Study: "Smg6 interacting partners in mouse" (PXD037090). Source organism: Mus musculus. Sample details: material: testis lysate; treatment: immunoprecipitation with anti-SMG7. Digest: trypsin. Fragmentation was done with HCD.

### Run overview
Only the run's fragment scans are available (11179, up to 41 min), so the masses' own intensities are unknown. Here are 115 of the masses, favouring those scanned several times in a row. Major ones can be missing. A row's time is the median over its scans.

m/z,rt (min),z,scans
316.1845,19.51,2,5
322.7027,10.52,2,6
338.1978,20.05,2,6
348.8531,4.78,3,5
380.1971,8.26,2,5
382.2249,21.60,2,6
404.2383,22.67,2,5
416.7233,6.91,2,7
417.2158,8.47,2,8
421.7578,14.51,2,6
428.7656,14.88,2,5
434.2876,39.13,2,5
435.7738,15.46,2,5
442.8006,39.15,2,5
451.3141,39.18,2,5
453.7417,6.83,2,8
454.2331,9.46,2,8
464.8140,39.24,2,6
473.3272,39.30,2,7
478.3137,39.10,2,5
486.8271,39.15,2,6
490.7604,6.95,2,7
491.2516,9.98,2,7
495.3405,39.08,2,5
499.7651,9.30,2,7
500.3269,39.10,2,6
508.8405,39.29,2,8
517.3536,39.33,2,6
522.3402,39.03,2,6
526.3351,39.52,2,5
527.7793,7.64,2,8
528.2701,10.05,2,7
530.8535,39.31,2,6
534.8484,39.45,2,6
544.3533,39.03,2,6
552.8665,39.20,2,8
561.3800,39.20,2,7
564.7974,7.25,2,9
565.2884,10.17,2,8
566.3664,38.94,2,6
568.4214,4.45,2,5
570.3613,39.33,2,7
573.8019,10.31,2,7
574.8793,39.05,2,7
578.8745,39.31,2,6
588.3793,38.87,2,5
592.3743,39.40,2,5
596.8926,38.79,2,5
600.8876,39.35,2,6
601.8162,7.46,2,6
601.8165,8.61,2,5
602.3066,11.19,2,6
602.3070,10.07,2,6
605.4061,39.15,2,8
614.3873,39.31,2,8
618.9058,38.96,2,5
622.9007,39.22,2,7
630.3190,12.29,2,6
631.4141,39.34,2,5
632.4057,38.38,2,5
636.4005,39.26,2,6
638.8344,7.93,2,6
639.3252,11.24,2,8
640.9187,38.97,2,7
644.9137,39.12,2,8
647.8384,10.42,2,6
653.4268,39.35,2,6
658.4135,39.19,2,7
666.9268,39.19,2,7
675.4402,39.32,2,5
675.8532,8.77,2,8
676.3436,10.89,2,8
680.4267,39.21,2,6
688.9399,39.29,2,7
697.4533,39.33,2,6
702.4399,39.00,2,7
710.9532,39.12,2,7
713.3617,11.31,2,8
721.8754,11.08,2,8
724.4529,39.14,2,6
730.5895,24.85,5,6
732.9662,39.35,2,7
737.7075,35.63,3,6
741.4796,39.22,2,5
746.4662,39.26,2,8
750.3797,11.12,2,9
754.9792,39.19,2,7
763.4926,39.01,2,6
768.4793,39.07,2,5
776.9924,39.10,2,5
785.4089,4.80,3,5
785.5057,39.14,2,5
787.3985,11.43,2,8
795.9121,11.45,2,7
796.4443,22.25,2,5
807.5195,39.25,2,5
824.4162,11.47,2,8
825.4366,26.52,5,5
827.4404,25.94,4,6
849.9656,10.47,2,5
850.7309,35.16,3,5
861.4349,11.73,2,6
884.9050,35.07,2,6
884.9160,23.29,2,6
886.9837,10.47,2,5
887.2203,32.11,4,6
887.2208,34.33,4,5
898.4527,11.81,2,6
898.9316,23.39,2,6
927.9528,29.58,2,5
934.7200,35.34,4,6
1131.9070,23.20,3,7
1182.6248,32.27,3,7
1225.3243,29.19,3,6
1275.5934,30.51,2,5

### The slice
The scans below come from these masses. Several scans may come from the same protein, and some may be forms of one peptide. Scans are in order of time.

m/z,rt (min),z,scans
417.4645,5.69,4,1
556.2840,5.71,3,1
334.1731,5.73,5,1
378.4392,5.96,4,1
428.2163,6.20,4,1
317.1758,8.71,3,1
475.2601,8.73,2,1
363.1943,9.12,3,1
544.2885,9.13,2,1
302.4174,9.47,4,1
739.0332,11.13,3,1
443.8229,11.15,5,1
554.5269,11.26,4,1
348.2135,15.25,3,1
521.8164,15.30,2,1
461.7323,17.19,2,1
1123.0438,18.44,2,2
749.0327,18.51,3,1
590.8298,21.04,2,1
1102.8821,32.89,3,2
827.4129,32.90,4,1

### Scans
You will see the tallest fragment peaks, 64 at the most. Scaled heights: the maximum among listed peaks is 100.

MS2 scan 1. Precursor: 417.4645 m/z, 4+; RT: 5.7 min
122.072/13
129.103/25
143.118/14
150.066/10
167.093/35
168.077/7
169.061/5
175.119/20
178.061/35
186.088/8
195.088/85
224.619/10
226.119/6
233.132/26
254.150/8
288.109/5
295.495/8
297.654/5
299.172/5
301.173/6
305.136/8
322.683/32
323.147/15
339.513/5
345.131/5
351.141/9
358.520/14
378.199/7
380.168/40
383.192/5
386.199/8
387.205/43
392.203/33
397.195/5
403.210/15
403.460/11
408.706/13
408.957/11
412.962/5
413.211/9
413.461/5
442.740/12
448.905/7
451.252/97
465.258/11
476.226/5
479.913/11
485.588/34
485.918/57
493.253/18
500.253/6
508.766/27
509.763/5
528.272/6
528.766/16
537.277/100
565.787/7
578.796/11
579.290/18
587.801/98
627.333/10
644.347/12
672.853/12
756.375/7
Peak identities: 175.119: y(1) +R, 322.683: y(5)^2, 387.205: y(6)^2 +E, 451.252: y(7)^2 +K, 301.173: y(7)^3, 508.766: y(8)^2 +D, 339.513: y(8)^3, 537.277: y(9)^2 +G, 358.520: y(9)^3, 587.801: y(10)^2 +T, 392.203: y(10)^3, 672.853: y(12)^2 +GI, 448.905: y(12)^3, 403.210: y(14)^4 +HQ, 195.088: b(2) +GH, 323.147: b(3) +Q, 380.168: b(4) +G, 493.253: b(5) +I, 297.654: b(6)^2 +T, 627.333: y(5)-NH3, 756.375: y(6)-NH3, 378.199: y(6)-H2O^2, 442.740: y(7)-NH3^2, 500.253: y(8)-NH3^2, 528.272: y(9)-H2O^2, 528.766: y(9)-NH3^2, 578.796: y(10)-H2O^2, 579.290: y(10)-NH3^2, 305.136: b(3)-H2O, 476.226: b(5)-NH3, 167.093: a(2), 465.258: a(5), 412.962: precursor-H2O^4, 413.211: precursor-NH3^4, 186.088: internal-QG, 299.172: internal-QGI, 403.460: y(14)^4 13C, 413.461: precursor-NH3^4 13C
Peptide matches:
#1 GHQGITGDKEGQQRR - 0.99

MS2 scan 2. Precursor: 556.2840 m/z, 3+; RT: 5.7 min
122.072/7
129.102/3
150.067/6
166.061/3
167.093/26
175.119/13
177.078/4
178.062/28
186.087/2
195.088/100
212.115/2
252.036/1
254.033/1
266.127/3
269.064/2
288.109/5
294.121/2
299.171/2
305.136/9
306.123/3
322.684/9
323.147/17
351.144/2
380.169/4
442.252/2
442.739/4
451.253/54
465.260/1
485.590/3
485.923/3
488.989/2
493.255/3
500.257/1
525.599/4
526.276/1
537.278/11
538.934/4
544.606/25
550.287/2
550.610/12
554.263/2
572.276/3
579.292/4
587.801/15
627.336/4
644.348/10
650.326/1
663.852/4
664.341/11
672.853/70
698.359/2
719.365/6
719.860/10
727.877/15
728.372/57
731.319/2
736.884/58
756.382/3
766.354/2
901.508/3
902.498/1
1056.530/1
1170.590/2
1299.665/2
The same neutral mass as scan 1, at another charge and at about the same time. Shared peaks include that scan's b(4), b(5), y(1), y(5)^2, y(7)^2, y(9)^2, y(10)^2 and y(12)^2.
Peak identities: 175.119: y(1) +R, 322.684: y(5)^2, 451.253: y(7)^2 +KE, 537.278: y(9)^2 +GD, 587.801: y(10)^2 +T, 672.853: y(12)^2 +GI, 736.884: y(13)^2 +Q, 195.088: b(2) +GH, 323.147: b(3) +Q, 380.169: b(4) +G, 493.255: b(5) +I, 766.354: b(8) +TGD, 442.252: y(3)-NH3, 627.336: y(5)-NH3, 756.382: y(6)-NH3, 442.739: y(7)-NH3^2, 500.257: y(8)-NH3^2, 1056.530: y(9)-NH3, 579.292: y(10)-NH3^2, 663.852: y(12)-H2O^2, 664.341: y(12)-NH3^2, 727.877: y(13)-H2O^2, 728.372: y(13)-NH3^2, 177.078: b(2)-H2O, 305.136: b(3)-H2O, 306.123: b(3)-NH3, 167.093: a(2), 465.260: a(5), 550.287: precursor-H2O^3, 550.610: precursor-NH3^3, 186.087: internal-QG, 266.127: internal-HQ, 299.171: internal-QGI
Peptide matches:
#1 GHQGITGDKEGQQRR - 0.99

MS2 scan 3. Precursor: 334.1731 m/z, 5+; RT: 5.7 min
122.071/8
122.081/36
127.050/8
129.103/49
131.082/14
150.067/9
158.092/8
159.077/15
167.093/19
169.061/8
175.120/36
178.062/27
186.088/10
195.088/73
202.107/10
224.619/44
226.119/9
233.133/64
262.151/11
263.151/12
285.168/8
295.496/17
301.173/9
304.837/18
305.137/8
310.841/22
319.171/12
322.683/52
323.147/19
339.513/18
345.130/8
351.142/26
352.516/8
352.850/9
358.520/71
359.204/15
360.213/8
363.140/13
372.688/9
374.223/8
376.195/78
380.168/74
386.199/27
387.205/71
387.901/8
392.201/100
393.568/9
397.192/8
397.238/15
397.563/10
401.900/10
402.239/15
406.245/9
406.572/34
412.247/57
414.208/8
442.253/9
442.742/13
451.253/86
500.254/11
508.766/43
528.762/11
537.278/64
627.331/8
The same neutral mass as scan 1, at another charge and at about the same time. The peaks in common include scan 1's y(6)^2, y(7)^2, y(7)^3, y(8)^2, y(8)^3, y(9)^2, y(9)^3 and y(10)^3.
Peak identities: 175.120: y(1) +R, 322.683: y(5)^2, 387.205: y(6)^2 +E, 451.253: y(7)^2 +K, 301.173: y(7)^3, 508.766: y(8)^2 +D, 339.513: y(8)^3, 537.278: y(9)^2 +G, 358.520: y(9)^3, 392.201: y(10)^3 +T, 195.088: b(2) +GH, 323.147: b(3) +Q, 380.168: b(4) +G, 158.092: y(1)-NH3, 442.253: y(3)-NH3, 627.331: y(5)-NH3, 442.742: y(7)-NH3^2, 500.254: y(8)-NH3^2, 528.762: y(9)-NH3^2, 305.137: b(3)-H2O, 363.140: b(4)-NH3, 167.093: a(2), 131.082: internal-TG-CO, 159.077: internal-TG, 186.088: internal-QG, 285.168: internal-QR
Peptide matches:
#1 GHQGITGDKEGQQRR - 0.99

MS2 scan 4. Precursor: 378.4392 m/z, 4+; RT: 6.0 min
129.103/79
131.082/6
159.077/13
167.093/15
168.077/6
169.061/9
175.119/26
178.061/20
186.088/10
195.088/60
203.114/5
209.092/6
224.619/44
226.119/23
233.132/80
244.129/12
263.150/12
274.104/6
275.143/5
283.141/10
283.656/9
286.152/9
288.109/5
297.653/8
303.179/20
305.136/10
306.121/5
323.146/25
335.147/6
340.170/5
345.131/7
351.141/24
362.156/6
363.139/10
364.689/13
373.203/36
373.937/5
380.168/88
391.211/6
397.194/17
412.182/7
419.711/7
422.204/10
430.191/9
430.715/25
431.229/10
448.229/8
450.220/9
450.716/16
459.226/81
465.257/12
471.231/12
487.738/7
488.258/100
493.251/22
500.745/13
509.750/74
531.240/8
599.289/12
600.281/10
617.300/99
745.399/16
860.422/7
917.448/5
Compared with scan 1, this peptide measures about 156.10 Da lighter. Shared peaks include that scan's b(2), b(3), b(4), b(5), b(6)^2 and y(1). Shifted by that mass, divided by the ion's charge: that scan's y(7)^2 to 373.203 (y(6)^2 here), y(8)^2 to 430.715 (y(7)^2 here), y(9)^2 to 459.226 (y(8)^2 here), y(10)^2 to 509.750 (y(9)^2 here), y(10)^3 to 340.170 (y(9)^3 here).
Peak identities: 175.119: y(1) +R, 303.179: y(2) +Q, 488.258: y(4) +GQ, 617.300: y(5) +E, 745.399: y(6) +K, 373.203: y(6)^2, 860.422: y(7) +D, 430.715: y(7)^2, 917.448: y(8) +G, 459.226: y(8)^2, 509.750: y(9)^2 +T, 340.170: y(9)^3, 195.088: b(2) +GH, 323.146: b(3) +Q, 380.168: b(4) +G, 493.251: b(5) +I, 297.653: b(6)^2 +T, 286.152: y(2)-NH3, 471.231: y(4)-NH3, 599.289: y(5)-H2O, 364.689: y(6)-NH3^2, 422.204: y(7)-NH3^2, 450.220: y(8)-H2O^2, 450.716: y(8)-NH3^2, 500.745: y(9)-H2O^2, 305.136: b(3)-H2O, 306.121: b(3)-NH3, 362.156: b(4)-H2O, 363.139: b(4)-NH3, 167.093: a(2), 465.257: a(5), 373.937: precursor-H2O^4, 131.082: internal-TG-CO, 159.077: internal-TG, 186.088: internal-QG, 244.129: internal-DK, 274.104: internal-TGD, 430.191: internal-GDKE
Peptide matches:
#1 GHQGITGDKEGQQR - 0.99

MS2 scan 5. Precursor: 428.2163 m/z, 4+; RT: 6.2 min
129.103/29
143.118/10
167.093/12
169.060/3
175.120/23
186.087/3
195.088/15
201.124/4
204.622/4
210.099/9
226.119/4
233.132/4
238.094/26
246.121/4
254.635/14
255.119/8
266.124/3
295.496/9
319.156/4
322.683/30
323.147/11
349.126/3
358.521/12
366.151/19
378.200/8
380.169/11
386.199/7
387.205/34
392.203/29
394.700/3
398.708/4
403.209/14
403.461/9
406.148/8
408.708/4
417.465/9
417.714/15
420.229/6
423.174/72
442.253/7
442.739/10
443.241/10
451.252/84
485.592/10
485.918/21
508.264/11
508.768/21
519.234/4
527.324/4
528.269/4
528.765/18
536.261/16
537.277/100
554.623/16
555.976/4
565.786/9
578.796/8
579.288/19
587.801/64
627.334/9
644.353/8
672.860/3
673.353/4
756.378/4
Compared with scan 2, the neutral mass is about 43.01 Da heavier. Recurring here: that scan's y(1), y(5)^2, y(7)^2, y(9)^2, y(10)^2 and y(12)^2. Shifted by that mass: that scan's b(2) to 238.094, b(3) to 366.151, b(4) to 423.174, b(5) to 536.261.
Peak identities: 175.120: y(1) +R, 644.353: y(5), 322.683: y(5)^2, 387.205: y(6)^2 +E, 451.252: y(7)^2 +K, 508.768: y(8)^2 +D, 537.277: y(9)^2 +G, 358.521: y(9)^3, 587.801: y(10)^2 +T, 392.203: y(10)^3, 672.860: y(12)^2 +GI, 403.209: y(14)^4 +HQ, 238.094: b(2) +(+43.01)-GH, 366.151: b(3) +Q, 423.174: b(4) +G, 536.261: b(5) +I, 319.156: b(6)^2 +T, 442.253: y(3)-NH3, 627.334: y(5)-NH3, 756.378: y(6)-NH3, 378.200: y(6)-H2O^2, 442.739: y(7)-NH3^2, 528.269: y(9)-H2O^2, 528.765: y(9)-NH3^2, 578.796: y(10)-H2O^2, 579.288: y(10)-NH3^2, 349.126: b(3)-NH3, 406.148: b(4)-NH3, 519.234: b(5)-NH3, 210.099: a(2), 508.264: a(5), 186.087: internal-QG, 266.124: internal-HQ, 323.147: internal-HQG, 403.461: y(14)^4 13C, 443.241: y(7)-NH3^2 13C
Peptide matches:
#1 (+43.01)-GHQGITGDKEGQQRR - 0.90

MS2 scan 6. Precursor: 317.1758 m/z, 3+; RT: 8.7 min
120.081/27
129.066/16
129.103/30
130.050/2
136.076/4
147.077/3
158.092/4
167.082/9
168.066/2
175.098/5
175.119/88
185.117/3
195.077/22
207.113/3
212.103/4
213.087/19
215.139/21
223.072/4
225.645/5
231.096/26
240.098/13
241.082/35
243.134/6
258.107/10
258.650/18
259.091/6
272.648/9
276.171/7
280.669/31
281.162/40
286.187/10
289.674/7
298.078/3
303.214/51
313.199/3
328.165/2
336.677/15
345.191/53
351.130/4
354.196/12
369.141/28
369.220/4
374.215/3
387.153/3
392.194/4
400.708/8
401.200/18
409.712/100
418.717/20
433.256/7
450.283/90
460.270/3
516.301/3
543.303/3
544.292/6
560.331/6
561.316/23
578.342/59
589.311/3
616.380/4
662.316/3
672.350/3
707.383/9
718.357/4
Peak identities: 175.119: y(1) +R, 303.214: y(2) +K, 450.283: y(3) +F, 225.645: y(3)^2, 578.342: y(4) +Q, 289.674: y(4)^2, 707.383: y(5) +E, 354.196: y(5)^2, 418.717: y(6)^2 +E, 243.134: b(2) +LE, 158.092: y(1)-NH3, 286.187: y(2)-NH3, 433.256: y(3)-NH3, 560.331: y(4)-H2O, 561.316: y(4)-NH3, 281.162: y(4)-NH3^2, 345.191: y(5)-H2O^2, 409.712: y(6)-H2O^2, 215.139: a(2), 231.096: internal-EE-CO, 240.098: internal-EQ-H2O, 241.082: internal-EE-H2O, 258.107: internal-EQ, 259.091: internal-EE, 276.171: internal-FK, 369.141: internal-EEQ-H2O, 387.153: internal-EEQ, 120.081: immonium F
Peptide matches:
#1 LEEQFKR - 0.99

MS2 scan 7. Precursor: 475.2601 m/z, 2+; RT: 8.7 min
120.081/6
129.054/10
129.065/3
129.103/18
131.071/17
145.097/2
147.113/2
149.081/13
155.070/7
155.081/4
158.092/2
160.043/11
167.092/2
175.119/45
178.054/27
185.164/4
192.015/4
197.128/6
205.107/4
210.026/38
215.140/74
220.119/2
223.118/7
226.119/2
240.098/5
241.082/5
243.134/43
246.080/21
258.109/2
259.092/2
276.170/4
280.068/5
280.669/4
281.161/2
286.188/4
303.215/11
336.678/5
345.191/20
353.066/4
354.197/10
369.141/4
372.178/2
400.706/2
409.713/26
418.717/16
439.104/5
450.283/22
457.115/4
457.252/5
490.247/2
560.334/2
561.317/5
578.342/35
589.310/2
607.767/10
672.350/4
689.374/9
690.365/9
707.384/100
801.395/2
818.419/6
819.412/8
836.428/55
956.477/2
Same neutral mass as scan 6, at another charge and at about the same time. The peaks in common include scan 6's b(2), y(1), y(2), y(3), y(4), y(5), y(5)^2 and y(6)^2.
Peak identities: 175.119: y(1) +R, 303.215: y(2) +K, 450.283: y(3) +F, 578.342: y(4) +Q, 707.384: y(5) +E, 354.197: y(5)^2, 836.428: y(6) +E, 418.717: y(6)^2, 243.134: b(2) +LE, 372.178: b(3) +E, 158.092: y(1)-NH3, 286.188: y(2)-NH3, 560.334: y(4)-H2O, 561.317: y(4)-NH3, 281.161: y(4)-NH3^2, 689.374: y(5)-H2O, 690.365: y(5)-NH3, 345.191: y(5)-H2O^2, 818.419: y(6)-H2O, 409.713: y(6)-H2O^2, 215.140: a(2), 240.098: internal-EQ-H2O, 241.082: internal-EE-H2O, 258.109: internal-EQ, 259.092: internal-EE, 276.170: internal-FK, 120.081: immonium F
Peptide matches:
#1 LEEQFKR - 0.99

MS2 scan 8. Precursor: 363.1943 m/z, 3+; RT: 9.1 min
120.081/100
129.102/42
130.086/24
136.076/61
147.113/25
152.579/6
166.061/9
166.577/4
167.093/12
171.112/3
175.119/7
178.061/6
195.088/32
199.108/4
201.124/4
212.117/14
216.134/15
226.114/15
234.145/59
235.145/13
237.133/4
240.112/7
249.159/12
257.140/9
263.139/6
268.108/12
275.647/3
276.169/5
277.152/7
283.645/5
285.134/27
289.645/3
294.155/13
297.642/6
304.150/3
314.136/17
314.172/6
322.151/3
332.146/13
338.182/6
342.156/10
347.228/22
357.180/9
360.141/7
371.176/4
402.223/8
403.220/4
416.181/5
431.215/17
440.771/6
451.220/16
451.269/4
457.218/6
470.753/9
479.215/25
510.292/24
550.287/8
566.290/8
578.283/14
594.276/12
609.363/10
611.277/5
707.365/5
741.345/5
Peak identities: 147.113: y(1) +K, 234.145: y(2) +S, 347.228: y(3) +L, 510.292: y(4) +Y, 609.363: y(5) +V, 402.223: y(7)^2 +GH, 470.753: y(8)^2 +H, 314.172: y(8)^3, 285.134: b(2) +FH, 342.156: b(3) +G, 479.215: b(4) +H, 240.112: b(4)^2, 578.283: b(5) +V, 289.645: b(5)^2, 741.345: b(6) +Y, 371.176: b(6)^2, 129.102: y(1)-H2O, 130.086: y(1)-NH3, 216.134: y(2)-H2O, 257.140: a(2), 451.220: a(4), 550.287: a(5), 167.093: internal-HG-CO, 195.088: internal-HG, 201.124: internal-LS, 235.145: internal-VY-CO, 237.133: internal-HV, 249.159: internal-YL-CO, 263.139: internal-VY, 277.152: internal-YL, 294.155: internal-GHV, 332.146: internal-HGH, 431.215: internal-HGHV, 457.218: internal-GHVY, 120.081: immonium F, 136.076: immonium Y
Peptide matches:
#1 FHGHVYLSK - 0.99

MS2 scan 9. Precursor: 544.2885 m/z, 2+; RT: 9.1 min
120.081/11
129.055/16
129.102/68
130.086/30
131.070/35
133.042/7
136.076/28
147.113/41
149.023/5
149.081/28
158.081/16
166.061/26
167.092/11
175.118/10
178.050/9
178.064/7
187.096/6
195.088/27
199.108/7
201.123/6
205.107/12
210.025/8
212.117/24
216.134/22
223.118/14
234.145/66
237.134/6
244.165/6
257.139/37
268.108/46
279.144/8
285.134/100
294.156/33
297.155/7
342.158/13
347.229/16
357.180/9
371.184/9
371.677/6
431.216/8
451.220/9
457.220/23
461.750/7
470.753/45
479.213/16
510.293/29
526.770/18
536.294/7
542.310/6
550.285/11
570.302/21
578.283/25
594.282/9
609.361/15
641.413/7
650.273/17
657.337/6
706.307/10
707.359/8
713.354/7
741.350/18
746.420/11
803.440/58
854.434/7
Same neutral mass as scan 8, in a different charge state and at about the same time. The peaks in common include scan 8's b(5), b(6), y(1), y(2), y(3), y(4), y(5) and y(8)^2.
Peak identities: 147.113: y(1) +K, 234.145: y(2) +S, 347.229: y(3) +L, 510.293: y(4) +Y, 609.361: y(5) +V, 746.420: y(6) +H, 803.440: y(7) +G, 470.753: y(8)^2 +H, 285.134: b(2) +FH, 342.158: b(3) +G, 479.213: b(4) +H, 578.283: b(5) +V, 741.350: b(6) +Y, 854.434: b(7) +L, 129.102: y(1)-H2O, 130.086: y(1)-NH3, 216.134: y(2)-H2O, 461.750: y(8)-H2O^2, 257.139: a(2), 451.220: a(4), 550.285: a(5), 713.354: a(6), 167.092: internal-HG-CO, 195.088: internal-HG, 201.123: internal-LS, 237.134: internal-HV, 294.156: internal-GHV, 431.216: internal-HGHV, 457.220: internal-GHVY, 120.081: immonium F, 136.076: immonium Y
Peptide matches:
#1 FHGHVYLSK - 0.99

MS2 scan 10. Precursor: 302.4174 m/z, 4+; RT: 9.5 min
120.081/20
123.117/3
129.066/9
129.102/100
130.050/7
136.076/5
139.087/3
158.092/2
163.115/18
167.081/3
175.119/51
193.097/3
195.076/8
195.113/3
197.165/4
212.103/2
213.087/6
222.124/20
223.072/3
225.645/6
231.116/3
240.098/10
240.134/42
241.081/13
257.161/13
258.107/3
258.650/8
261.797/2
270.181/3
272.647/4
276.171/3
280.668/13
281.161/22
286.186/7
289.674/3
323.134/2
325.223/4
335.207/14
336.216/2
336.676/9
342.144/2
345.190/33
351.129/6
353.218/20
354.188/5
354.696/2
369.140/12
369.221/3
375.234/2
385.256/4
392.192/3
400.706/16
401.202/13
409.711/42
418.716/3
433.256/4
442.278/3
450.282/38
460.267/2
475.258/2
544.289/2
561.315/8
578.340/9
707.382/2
Against scan 7, this peptide measures about 257.13 Da heavier. The peaks in common include that scan's y(1), y(3), y(4), y(5) and y(6)^2.
Peak identities: 175.119: y(1) +R, 450.282: y(3) +FK, 225.645: y(3)^2, 578.340: y(4) +Q, 289.674: y(4)^2, 707.382: y(5) +E, 418.716: y(6)^2 +E, 475.258: y(7)^2 +L, 158.092: y(1)-NH3, 286.186: y(2)-NH3, 433.256: y(3)-NH3, 561.315: y(4)-NH3, 281.161: y(4)-NH3^2, 345.190: y(5)-H2O^2, 409.711: y(6)-H2O^2, 240.134: b(2)-H2O, 353.218: b(3)-H2O, 240.098: internal-EQ-H2O, 258.107: internal-EQ, 276.171: internal-FK, 120.081: immonium F
Peptide matches:
#1 EKLEEQFKR - 0.99

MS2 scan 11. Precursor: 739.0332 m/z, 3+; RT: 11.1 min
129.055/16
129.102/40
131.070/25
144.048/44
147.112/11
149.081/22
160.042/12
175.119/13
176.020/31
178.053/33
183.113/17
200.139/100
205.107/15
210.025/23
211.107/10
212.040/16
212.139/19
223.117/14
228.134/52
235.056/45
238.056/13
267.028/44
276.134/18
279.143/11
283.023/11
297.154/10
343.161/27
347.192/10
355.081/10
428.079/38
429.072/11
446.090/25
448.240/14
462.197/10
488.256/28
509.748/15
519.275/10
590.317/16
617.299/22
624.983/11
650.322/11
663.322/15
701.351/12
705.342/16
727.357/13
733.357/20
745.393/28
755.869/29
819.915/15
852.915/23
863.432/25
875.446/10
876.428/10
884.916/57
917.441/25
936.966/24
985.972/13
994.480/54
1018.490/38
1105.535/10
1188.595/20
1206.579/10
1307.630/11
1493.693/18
Against scan 4, the neutral mass is about 704.35 Da heavier. Shared peaks include that scan's y(1), y(4), y(5), y(6), y(8) and y(9)^2.
Peak identities: 175.119: y(1) +R, 488.256: y(4) +GQQ, 617.299: y(5) +E, 745.393: y(6) +K, 917.441: y(8) +GD, 1018.490: y(9) +T, 509.748: y(9)^2, 1188.595: y(11) +GI, 727.357: y(13)^2 +HQ, 755.869: y(14)^2 +G, 819.915: y(15)^2 +K, 863.432: y(16)^2 +S, 936.966: y(17)^2 +F, 624.983: y(17)^3, 994.480: y(18)^2 +D, 663.322: y(18)^3, 228.134: b(2) +NL, 343.161: b(3) +D, 650.322: y(12)-NH3^2, 1493.693: y(14)-NH3, 985.972: y(18)-NH3^2, 211.107: b(2)-NH3, 200.139: a(2), 733.357: precursor-NH3^3
Peptide matches:
#1 NLDFSKGHQGITGDKEGQQR - 0.99

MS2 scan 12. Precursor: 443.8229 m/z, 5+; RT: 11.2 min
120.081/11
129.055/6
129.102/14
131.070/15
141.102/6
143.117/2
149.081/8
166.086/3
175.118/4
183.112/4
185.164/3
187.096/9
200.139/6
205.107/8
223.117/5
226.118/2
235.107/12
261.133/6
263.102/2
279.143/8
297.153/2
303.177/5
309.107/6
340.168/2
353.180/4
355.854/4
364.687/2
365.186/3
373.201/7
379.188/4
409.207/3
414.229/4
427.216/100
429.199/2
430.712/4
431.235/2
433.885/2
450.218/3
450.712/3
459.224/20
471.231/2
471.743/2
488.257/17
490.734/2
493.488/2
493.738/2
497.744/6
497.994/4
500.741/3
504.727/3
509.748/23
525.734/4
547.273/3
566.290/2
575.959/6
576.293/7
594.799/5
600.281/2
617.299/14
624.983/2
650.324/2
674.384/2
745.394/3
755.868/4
Same neutral mass as scan 11, in a different charge state and at about the same time. Shared peaks include scan 11's y(1), y(4), y(5), y(6), y(9)^2, y(14)^2 and y(17)^3.
Peak identities: 175.118: y(1) +R, 303.177: y(2) +Q, 431.235: y(3) +Q, 488.257: y(4) +G, 617.299: y(5) +E, 745.394: y(6) +K, 373.201: y(6)^2, 430.712: y(7)^2 +D, 459.224: y(8)^2 +G, 509.748: y(9)^2 +T, 340.168: y(9)^3, 566.290: y(10)^2 +I, 594.799: y(11)^2 +G, 755.868: y(14)^2 +GHQ, 575.959: y(16)^3 +SK, 624.983: y(17)^3 +F, 353.180: b(6)^2, 450.218: b(8)^2 +GH, 471.231: y(4)-NH3, 364.687: y(6)-NH3^2, 450.712: y(8)-NH3^2, 500.741: y(9)-H2O^2, 200.139: a(2), 120.081: immonium F, 576.293: y(16)^3 13C
Peptide matches:
#1 NLDFSKGHQGITGDKEGQQR - 0.99

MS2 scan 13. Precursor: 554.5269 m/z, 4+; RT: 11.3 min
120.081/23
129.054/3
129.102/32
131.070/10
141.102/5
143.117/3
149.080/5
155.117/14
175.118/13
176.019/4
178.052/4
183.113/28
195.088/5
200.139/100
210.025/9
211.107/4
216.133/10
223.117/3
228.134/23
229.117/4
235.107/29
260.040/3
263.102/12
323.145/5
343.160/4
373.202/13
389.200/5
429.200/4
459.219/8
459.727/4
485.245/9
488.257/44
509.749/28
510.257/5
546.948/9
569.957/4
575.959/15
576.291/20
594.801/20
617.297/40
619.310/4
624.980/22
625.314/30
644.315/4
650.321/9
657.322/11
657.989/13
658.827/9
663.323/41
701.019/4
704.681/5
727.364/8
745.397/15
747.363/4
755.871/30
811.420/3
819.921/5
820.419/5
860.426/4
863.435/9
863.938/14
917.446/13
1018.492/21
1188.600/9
The same neutral mass as scan 12, at another charge and at about the same time. The peaks in common include scan 12's y(6), y(6)^2, y(8)^2, y(9)^2, y(11)^2, y(14)^2, y(16)^3 and y(17)^3.
Peak identities: 175.118: y(1) +R, 488.257: y(4) +GQQ, 617.297: y(5) +E, 745.397: y(6) +K, 373.202: y(6)^2, 860.426: y(7) +D, 917.446: y(8) +G, 459.219: y(8)^2, 1018.492: y(9) +T, 509.749: y(9)^2, 1188.600: y(11) +GI, 594.801: y(11)^2, 658.827: y(12)^2 +Q, 727.364: y(13)^2 +H, 485.245: y(13)^3, 755.871: y(14)^2 +G, 819.921: y(15)^2 +K, 546.948: y(15)^3, 863.435: y(16)^2 +S, 575.959: y(16)^3, 624.980: y(17)^3 +F, 663.323: y(18)^3 +D, 701.019: y(19)^3 +L, 228.134: b(2) +NL, 343.160: b(3) +D, 650.321: y(12)-NH3^2, 747.363: y(14)-NH3^2, 211.107: b(2)-NH3, 200.139: a(2), 195.088: internal-GH, 216.133: internal-SK, 229.117: internal-LD, 235.107: internal-FS, 263.102: internal-DF, 323.145: internal-GHQ, 120.081: immonium F, 576.291: y(16)^3 13C, 625.314: y(17)^3 13C, 820.419: y(15)^2 13C, 863.938: y(16)^2 13C
Peptide matches:
#1 NLDFSKGHQGITGDKEGQQR - 0.99

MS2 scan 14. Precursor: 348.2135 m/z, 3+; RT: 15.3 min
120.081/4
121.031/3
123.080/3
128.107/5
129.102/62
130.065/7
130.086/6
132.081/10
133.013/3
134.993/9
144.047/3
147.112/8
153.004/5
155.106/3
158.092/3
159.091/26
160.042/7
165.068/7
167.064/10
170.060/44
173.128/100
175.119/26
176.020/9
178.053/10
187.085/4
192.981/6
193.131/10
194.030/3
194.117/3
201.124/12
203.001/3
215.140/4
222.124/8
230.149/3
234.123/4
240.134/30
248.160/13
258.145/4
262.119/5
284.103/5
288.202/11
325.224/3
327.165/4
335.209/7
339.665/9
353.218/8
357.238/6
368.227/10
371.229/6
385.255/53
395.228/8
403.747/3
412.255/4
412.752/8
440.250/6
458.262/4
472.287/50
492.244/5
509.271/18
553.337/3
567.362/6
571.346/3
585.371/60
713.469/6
Peak identities: 175.119: y(1) +R, 288.202: y(2) +L, 385.255: y(3) +P, 193.131: y(3)^2, 472.287: y(4) +S, 585.371: y(5) +L, 713.469: y(6) +K, 357.238: y(6)^2, 201.124: b(2) +SL, 458.262: b(4) +EK, 571.346: b(5) +L, 158.092: y(1)-NH3, 368.227: y(3)-NH3, 567.362: y(5)-H2O, 412.752: y(7)-H2O^2, 440.250: b(4)-H2O, 553.337: b(5)-H2O, 173.128: a(2), 230.149: internal-EK-CO, 240.134: internal-EK-H2O, 258.145: internal-EK, 353.218: internal-LEK-H2O, 371.229: internal-LEK
Peptide matches:
#1 SLEKLSPLR - 0.99

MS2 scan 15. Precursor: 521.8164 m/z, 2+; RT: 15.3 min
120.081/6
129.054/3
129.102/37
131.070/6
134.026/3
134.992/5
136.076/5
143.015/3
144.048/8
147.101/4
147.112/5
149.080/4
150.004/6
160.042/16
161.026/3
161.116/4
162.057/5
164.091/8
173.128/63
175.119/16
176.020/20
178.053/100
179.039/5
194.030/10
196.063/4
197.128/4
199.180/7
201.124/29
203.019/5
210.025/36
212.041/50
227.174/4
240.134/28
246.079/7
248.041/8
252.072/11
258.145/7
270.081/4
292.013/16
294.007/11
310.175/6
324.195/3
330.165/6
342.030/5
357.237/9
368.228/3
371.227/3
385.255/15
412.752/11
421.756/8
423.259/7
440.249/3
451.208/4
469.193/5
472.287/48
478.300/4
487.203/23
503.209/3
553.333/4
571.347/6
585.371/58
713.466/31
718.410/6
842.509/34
Same neutral mass as scan 14, in a different charge state and at about the same time. Recurring here: scan 14's b(2), b(5), y(1), y(3), y(4), y(5), y(6) and y(6)^2.
Peak identities: 175.119: y(1) +R, 385.255: y(3) +PL, 472.287: y(4) +S, 585.371: y(5) +L, 713.466: y(6) +K, 357.237: y(6)^2, 842.509: y(7) +E, 421.756: y(7)^2, 478.300: y(8)^2 +L, 201.124: b(2) +SL, 330.165: b(3) +E, 571.347: b(5) +KL, 368.228: y(3)-NH3, 412.752: y(7)-H2O^2, 440.249: b(4)-H2O, 553.333: b(5)-H2O, 173.128: a(2), 371.227: internal-LEK
Peptide matches:
#1 SLEKLSPLR - 0.99

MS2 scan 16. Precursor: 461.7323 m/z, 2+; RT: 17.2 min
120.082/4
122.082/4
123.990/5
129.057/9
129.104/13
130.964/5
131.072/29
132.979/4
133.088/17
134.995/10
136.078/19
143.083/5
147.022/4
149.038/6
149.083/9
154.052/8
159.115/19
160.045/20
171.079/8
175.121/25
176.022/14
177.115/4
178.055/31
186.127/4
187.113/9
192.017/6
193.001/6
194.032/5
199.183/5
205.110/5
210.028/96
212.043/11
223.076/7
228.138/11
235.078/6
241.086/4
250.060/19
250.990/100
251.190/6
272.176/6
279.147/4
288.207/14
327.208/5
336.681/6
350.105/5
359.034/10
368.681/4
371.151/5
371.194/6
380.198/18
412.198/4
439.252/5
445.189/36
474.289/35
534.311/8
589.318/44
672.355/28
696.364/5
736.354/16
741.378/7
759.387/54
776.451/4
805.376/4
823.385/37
Peak identities: 175.121: y(1) +R, 288.207: y(2) +L, 474.289: y(3) +W, 589.318: y(4) +D, 736.354: y(5) +M(+15.99), 368.681: y(5)^2, 823.385: y(6) +S, 412.198: y(6)^2, 187.113: b(2) +VS, 672.355: y(5)-CH4SO, 336.681: y(5)-CH4SO^2, 759.387: y(6)-CH4SO, 805.376: y(6)-H2O, 380.198: y(6)-CH4SO^2, 159.115: a(2), 350.105: internal-SM(+15.99)D
Peptide matches:
#1 VSM(+15.99)DWLR - 0.90

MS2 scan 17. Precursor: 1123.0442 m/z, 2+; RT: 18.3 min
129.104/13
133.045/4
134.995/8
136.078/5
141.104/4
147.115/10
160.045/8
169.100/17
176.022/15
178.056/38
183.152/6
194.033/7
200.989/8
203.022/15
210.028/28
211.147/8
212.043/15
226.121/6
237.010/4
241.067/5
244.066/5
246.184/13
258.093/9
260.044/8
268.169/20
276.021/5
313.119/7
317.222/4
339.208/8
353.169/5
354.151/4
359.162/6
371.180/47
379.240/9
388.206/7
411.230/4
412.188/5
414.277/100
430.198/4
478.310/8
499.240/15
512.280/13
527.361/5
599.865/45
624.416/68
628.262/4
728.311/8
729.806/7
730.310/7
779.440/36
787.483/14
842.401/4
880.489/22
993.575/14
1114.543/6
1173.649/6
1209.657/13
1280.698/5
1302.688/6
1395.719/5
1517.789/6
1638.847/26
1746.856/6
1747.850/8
Peak identities: 147.115: y(1) +K, 246.184: y(2) +V, 317.222: y(3) +A, 414.277: y(4) +P, 527.361: y(5) +L, 624.416: y(6) +P, 787.483: y(7) +Y, 1173.649: y(11), 1302.688: y(12) +E, 1517.789: y(14) +SQ, 1746.856: y(16) +ND, 258.093: b(2) +C(+57.02)P, 371.180: b(3) +L, 499.240: b(4) +Q, 728.311: b(6) +ND, 129.104: y(1)-H2O, 353.169: b(3)-H2O, 133.045: a(1), 1114.543: precursor-NH3^2, 268.169: internal-PAV, 339.208: internal-PLQ, 379.240: internal-PLPA, 478.310: internal-PLPAV, 136.078: immonium Y, 1747.850: y(16) 13C
Peptide matches:
#1 C(+57.02)PLQNDSQESNNAYPLPAVK - 0.90

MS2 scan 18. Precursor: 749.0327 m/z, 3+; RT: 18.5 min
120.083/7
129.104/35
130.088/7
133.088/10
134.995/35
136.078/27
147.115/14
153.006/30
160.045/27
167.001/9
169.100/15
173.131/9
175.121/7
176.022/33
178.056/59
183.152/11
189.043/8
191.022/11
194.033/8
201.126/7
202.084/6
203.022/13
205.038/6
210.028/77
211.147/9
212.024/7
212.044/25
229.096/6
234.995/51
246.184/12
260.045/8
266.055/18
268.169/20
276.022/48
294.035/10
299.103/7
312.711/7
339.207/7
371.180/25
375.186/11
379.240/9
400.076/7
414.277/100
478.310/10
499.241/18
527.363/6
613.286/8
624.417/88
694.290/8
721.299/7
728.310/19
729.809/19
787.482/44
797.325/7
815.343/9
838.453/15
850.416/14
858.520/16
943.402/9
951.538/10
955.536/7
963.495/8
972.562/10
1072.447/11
Same neutral mass as scan 17, in a different charge state and at about the same time. The peaks in common include that scan's b(4), b(6), y(1), y(2), y(4), y(5), y(6) and y(7).
Peak identities: 147.115: y(1) +K, 246.184: y(2) +V, 414.277: y(4) +PA, 527.363: y(5) +L, 624.417: y(6) +P, 312.711: y(6)^2, 787.482: y(7) +Y, 858.520: y(8) +A, 972.562: y(9) +N, 371.180: b(3) +C(+57.02)PL, 499.241: b(4) +Q, 613.286: b(5) +N, 728.310: b(6) +D, 815.343: b(7) +S, 943.402: b(8) +Q, 1072.447: b(9) +E, 129.104: y(1)-H2O, 130.088: y(1)-NH3, 955.536: y(9)-NH3, 268.169: internal-PAV, 339.207: internal-PLQ, 379.240: internal-PLPA, 478.310: internal-PLPAV, 136.078: immonium Y
Peptide matches:
#1 C(+57.02)PLQNDSQESNNAYPLPAVK - 0.90

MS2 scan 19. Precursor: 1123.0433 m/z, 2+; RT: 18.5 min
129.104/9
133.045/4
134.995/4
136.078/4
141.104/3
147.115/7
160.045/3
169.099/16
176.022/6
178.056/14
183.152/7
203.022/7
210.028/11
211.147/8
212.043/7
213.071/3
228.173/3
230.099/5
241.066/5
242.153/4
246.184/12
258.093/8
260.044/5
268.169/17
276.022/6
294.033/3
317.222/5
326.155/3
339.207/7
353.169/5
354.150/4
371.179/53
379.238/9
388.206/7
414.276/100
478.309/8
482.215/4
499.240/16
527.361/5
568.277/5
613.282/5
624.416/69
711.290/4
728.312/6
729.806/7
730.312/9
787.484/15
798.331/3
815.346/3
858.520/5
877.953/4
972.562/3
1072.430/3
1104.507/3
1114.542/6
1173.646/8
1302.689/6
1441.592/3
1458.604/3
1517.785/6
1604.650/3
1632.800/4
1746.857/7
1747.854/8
Same precursor as scan 17 and at about the same time. The peaks in common include that scan's y(4), y(5), y(6), y(7), y(11), y(12), y(14) and y(16).
Peak identities: 147.115: y(1) +K, 246.184: y(2) +V, 317.222: y(3) +A, 414.276: y(4) +P, 527.361: y(5) +L, 624.416: y(6) +P, 787.484: y(7) +Y, 858.520: y(8) +A, 972.562: y(9) +N, 1173.646: y(11) +SN, 1302.689: y(12) +E, 1517.785: y(14) +SQ, 1632.800: y(15) +D, 1746.857: y(16) +N, 258.093: b(2) +C(+57.02)P, 371.179: b(3) +L, 499.240: b(4) +Q, 613.282: b(5) +N, 728.312: b(6) +D, 815.346: b(7) +S, 1458.604: b(13), 129.104: y(1)-H2O, 228.173: y(2)-H2O, 353.169: b(3)-H2O, 482.215: b(4)-NH3, 711.290: b(6)-NH3, 1441.592: b(13)-NH3, 1604.650: b(14)-NH3, 133.045: a(1), 230.099: a(2), 1114.542: precursor-NH3^2, 141.104: internal-PA-CO, 169.099: internal-PA, 183.152: internal-PL-CO, 211.147: internal-PL, 242.153: internal-LQ, 268.169: internal-PAV, 339.207: internal-PLQ, 379.238: internal-PLPA, 478.309: internal-PLPAV, 568.277: internal-PLQND, 136.078: immonium Y, 1747.854: y(16) 13C
Peptide matches:
#1 C(+57.02)PLQNDSQESNNAYPLPAVK - 0.99

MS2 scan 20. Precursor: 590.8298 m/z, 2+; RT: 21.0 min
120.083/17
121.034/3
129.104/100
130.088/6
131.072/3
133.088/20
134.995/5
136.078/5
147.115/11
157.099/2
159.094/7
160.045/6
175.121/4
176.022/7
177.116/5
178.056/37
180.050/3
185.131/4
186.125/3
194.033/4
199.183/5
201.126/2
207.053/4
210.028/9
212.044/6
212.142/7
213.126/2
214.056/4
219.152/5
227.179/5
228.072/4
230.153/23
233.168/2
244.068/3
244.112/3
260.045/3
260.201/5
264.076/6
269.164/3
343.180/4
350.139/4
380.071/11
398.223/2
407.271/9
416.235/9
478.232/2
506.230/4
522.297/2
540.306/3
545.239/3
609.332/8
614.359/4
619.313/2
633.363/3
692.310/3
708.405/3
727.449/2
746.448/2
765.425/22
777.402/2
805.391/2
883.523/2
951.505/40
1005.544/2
Peak identities: 147.115: y(1) +K, 260.201: y(2) +I, 407.271: y(3) +F, 522.297: y(4) +D, 609.332: y(5) +S, 708.405: y(6) +V, 765.425: y(7) +G, 951.505: y(8) +W, 540.306: y(9)^2 +K, 230.153: b(2) +TK, 416.235: b(3) +W, 129.104: y(1)-H2O, 130.088: y(1)-NH3, 212.142: b(2)-H2O, 213.126: b(2)-NH3, 398.223: b(3)-H2O, 343.180: internal-WGV, 350.139: internal-SDF, 120.083: immonium F, 159.094: immonium W
Peptide matches:
#1 TKWGVSDFIK - 0.90

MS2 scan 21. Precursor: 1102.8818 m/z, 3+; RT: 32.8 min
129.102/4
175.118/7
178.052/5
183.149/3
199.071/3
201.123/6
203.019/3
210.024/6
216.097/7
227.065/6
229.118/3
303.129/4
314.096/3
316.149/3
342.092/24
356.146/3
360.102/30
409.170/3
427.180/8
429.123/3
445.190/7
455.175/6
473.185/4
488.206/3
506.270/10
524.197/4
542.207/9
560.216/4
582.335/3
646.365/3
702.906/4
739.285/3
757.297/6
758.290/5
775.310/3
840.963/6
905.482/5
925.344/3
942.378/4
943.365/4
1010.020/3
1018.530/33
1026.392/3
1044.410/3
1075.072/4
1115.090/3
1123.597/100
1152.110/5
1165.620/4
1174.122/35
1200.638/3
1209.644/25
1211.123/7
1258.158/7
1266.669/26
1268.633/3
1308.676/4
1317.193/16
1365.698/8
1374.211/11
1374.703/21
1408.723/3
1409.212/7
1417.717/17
Peak identities: 175.118: y(1) +R, 506.270: y(4) +PSF, 582.335: y(10)^2, 646.365: y(11)^2 +Q, 702.906: y(12)^2 +L, 840.963: y(14)^2 +FE, 905.482: y(15)^2 +E, 1018.530: y(17)^2 +PE, 1075.072: y(18)^2 +L, 1123.597: y(19)^2 +P, 1174.122: y(20)^2 +T, 1209.644: y(21)^2 +A, 1266.669: y(22)^2 +N, 1317.193: y(23)^2 +T, 1374.211: y(24)^2 +N, 1417.717: y(25)^2 +S, 360.102: b(3) +EDD, 473.185: b(4) +L, 560.216: b(5) +S, 775.310: b(7) +NT, 1010.020: y(17)-NH3^2, 1115.090: y(19)-NH3^2, 1165.620: y(20)-NH3^2, 1200.638: y(21)-H2O^2, 1258.158: y(22)-NH3^2, 1308.676: y(23)-NH3^2, 1365.698: y(24)-NH3^2, 1408.723: y(25)-H2O^2, 1409.212: y(25)-NH3^2, 227.065: b(2)-H2O, 342.092: b(3)-H2O, 455.175: b(4)-H2O, 542.207: b(5)-H2O, 757.297: b(7)-H2O, 942.378: b(9)-H2O, 943.365: b(9)-NH3, 1044.410: b(10)-NH3, 445.190: a(4), 201.123: internal-LS, 216.097: internal-NT, 229.118: internal-DL, 303.129: internal-SNT, 316.149: internal-DLS, 356.146: internal-PEE, 1374.703: y(24)^2 13C
Peptide matches:
#1 EDDLSNTNATPLPEEFELQGFLALRPSFR - 0.99

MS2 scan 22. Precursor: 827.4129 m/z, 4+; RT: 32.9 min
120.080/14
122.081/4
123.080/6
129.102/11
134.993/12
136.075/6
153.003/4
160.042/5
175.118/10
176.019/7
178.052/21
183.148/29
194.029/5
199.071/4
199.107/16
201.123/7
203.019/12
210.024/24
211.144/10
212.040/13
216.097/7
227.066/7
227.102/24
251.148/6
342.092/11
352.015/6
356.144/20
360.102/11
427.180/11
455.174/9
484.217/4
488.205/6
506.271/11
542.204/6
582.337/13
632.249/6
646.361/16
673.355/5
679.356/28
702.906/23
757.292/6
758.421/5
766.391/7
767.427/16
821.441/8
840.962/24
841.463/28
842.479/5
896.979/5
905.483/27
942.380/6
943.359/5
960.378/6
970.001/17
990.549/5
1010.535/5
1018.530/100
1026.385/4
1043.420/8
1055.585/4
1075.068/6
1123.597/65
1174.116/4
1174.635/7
Same neutral mass as scan 21, in a different charge state and at about the same time. Shared peaks include that scan's y(11)^2, y(12)^2, y(14)^2, y(15)^2, y(17)^2, y(18)^2, y(19)^2 and y(20)^2.
Peak identities: 175.118: y(1) +R, 506.271: y(4) +PSF, 582.337: y(10)^2, 646.361: y(11)^2 +Q, 702.906: y(12)^2 +L, 767.427: y(13)^2 +E, 840.962: y(14)^2 +F, 905.483: y(15)^2 +E, 970.001: y(16)^2 +E, 1018.530: y(17)^2 +P, 679.356: y(17)^3, 1075.068: y(18)^2 +L, 1123.597: y(19)^2 +P, 1174.116: y(20)^2 +T, 766.391: y(27)^4, 360.102: b(3) +EDD, 960.378: b(9), 758.421: y(6)-NH3, 227.066: b(2)-H2O, 342.092: b(3)-H2O, 455.174: b(4)-H2O, 542.204: b(5)-H2O, 757.292: b(7)-H2O, 942.380: b(9)-H2O, 943.359: b(9)-NH3, 1043.420: b(10)-H2O, 183.148: internal-PL-CO, 199.107: internal-TP, 201.123: internal-LS, 211.144: internal-PL, 216.097: internal-NT, 227.102: internal-PE, 356.144: internal-PEE, 632.249: internal-PEEFE, 120.080: immonium F, 841.463: y(14)^2 13C
Peptide matches:
#1 EDDLSNTNATPLPEEFELQGFLALRPSFR - 0.99

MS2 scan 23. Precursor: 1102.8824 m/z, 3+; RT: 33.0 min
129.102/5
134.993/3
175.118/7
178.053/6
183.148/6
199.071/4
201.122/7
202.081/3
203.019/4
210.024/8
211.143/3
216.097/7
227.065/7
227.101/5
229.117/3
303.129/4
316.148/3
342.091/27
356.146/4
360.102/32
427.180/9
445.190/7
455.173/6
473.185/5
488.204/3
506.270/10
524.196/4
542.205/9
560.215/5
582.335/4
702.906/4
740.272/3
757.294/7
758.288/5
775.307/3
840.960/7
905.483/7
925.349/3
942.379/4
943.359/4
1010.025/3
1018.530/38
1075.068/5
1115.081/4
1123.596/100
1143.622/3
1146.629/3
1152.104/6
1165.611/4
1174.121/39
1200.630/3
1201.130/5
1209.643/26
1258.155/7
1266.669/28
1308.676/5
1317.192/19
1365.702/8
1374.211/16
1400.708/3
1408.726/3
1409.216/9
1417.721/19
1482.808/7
Same precursor as scan 21 and at about the same time. Shared peaks include that scan's y(18)^2, y(19)^2, y(20)^2, y(21)^2, y(22)^2, y(23)^2, y(24)^2 and y(25)^2.
Peak identities: 175.118: y(1) +R, 506.270: y(4) +PSF, 582.335: y(10)^2, 702.906: y(12)^2 +LQ, 840.960: y(14)^2 +FE, 905.483: y(15)^2 +E, 1018.530: y(17)^2 +PE, 1075.068: y(18)^2 +L, 1123.596: y(19)^2 +P, 1174.121: y(20)^2 +T, 1209.643: y(21)^2 +A, 1266.669: y(22)^2 +N, 1317.192: y(23)^2 +T, 1374.211: y(24)^2 +N, 1417.721: y(25)^2 +S, 360.102: b(3) +EDD, 473.185: b(4) +L, 560.215: b(5) +S, 775.307: b(7) +NT, 1146.629: y(10)-NH3, 1010.025: y(17)-NH3^2, 1115.081: y(19)-NH3^2, 1165.611: y(20)-NH3^2, 1200.630: y(21)-H2O^2, 1201.130: y(21)-NH3^2, 1258.155: y(22)-NH3^2, 1308.676: y(23)-NH3^2, 1365.702: y(24)-NH3^2, 1408.726: y(25)-H2O^2, 1409.216: y(25)-NH3^2, 227.065: b(2)-H2O, 342.091: b(3)-H2O, 455.173: b(4)-H2O, 542.205: b(5)-H2O, 757.294: b(7)-H2O, 758.288: b(7)-NH3, 942.379: b(9)-H2O, 943.359: b(9)-NH3, 445.190: a(4), 183.148: internal-PL-CO, 201.122: internal-LS, 202.081: internal-SN, 211.143: internal-PL, 216.097: internal-NT, 227.101: internal-PE, 229.117: internal-DL, 303.129: internal-SNT, 316.148: internal-DLS, 356.146: internal-PEE
Peptide matches:
#1 EDDLSNTNATPLPEEFELQGFLALRPSFR - 0.99

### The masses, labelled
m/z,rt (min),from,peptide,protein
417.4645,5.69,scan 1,GHQGITGDKEGQQRR,Smg7
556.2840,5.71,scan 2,GHQGITGDKEGQQRR,Smg7
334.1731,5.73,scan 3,GHQGITGDKEGQQRR,Smg7
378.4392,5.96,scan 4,GHQGITGDKEGQQR,Smg7
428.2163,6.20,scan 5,(+43.01)-GHQGITGDKEGQQRR,Smg7
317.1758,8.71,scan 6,LEEQFKR,Smg7
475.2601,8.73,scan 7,LEEQFKR,Smg7
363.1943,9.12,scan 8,FHGHVYLSK,Smg7
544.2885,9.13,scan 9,FHGHVYLSK,Smg7
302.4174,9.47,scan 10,EKLEEQFKR,Smg7
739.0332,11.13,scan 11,NLDFSKGHQGITGDKEGQQR,Smg7
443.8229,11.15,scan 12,NLDFSKGHQGITGDKEGQQR,Smg7
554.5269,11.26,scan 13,NLDFSKGHQGITGDKEGQQR,Smg7
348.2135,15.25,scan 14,SLEKLSPLR,Smg7
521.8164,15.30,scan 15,SLEKLSPLR,Smg7
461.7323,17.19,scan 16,VSM(+15.99)DWLR,Smg7
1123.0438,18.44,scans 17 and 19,C(+57.02)PLQNDSQESNNAYPLPAVK,Smg7
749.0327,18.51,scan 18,C(+57.02)PLQNDSQESNNAYPLPAVK,Smg7
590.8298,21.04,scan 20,TKWGVSDFIK,Smg7
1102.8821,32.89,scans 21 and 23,EDDLSNTNATPLPEEFELQGFLALRPSFR,Smg7
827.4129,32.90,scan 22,EDDLSNTNATPLPEEFELQGFLALRPSFR,Smg7

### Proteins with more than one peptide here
- Scans 1, 2, 3, 4, 5, 6, 7, 8, 9, 10, 11, 12, 13, 14, 15, 16, 17, 18, 19, 20, 21, 22 and 23: 11 peptides of Nonsense-mediated mRNA decay factor SMG7 (Smg7, Q5RJH6). These scans cover residues 242-251, 256-282, 345-371 and 403-452 of its 1138 residues.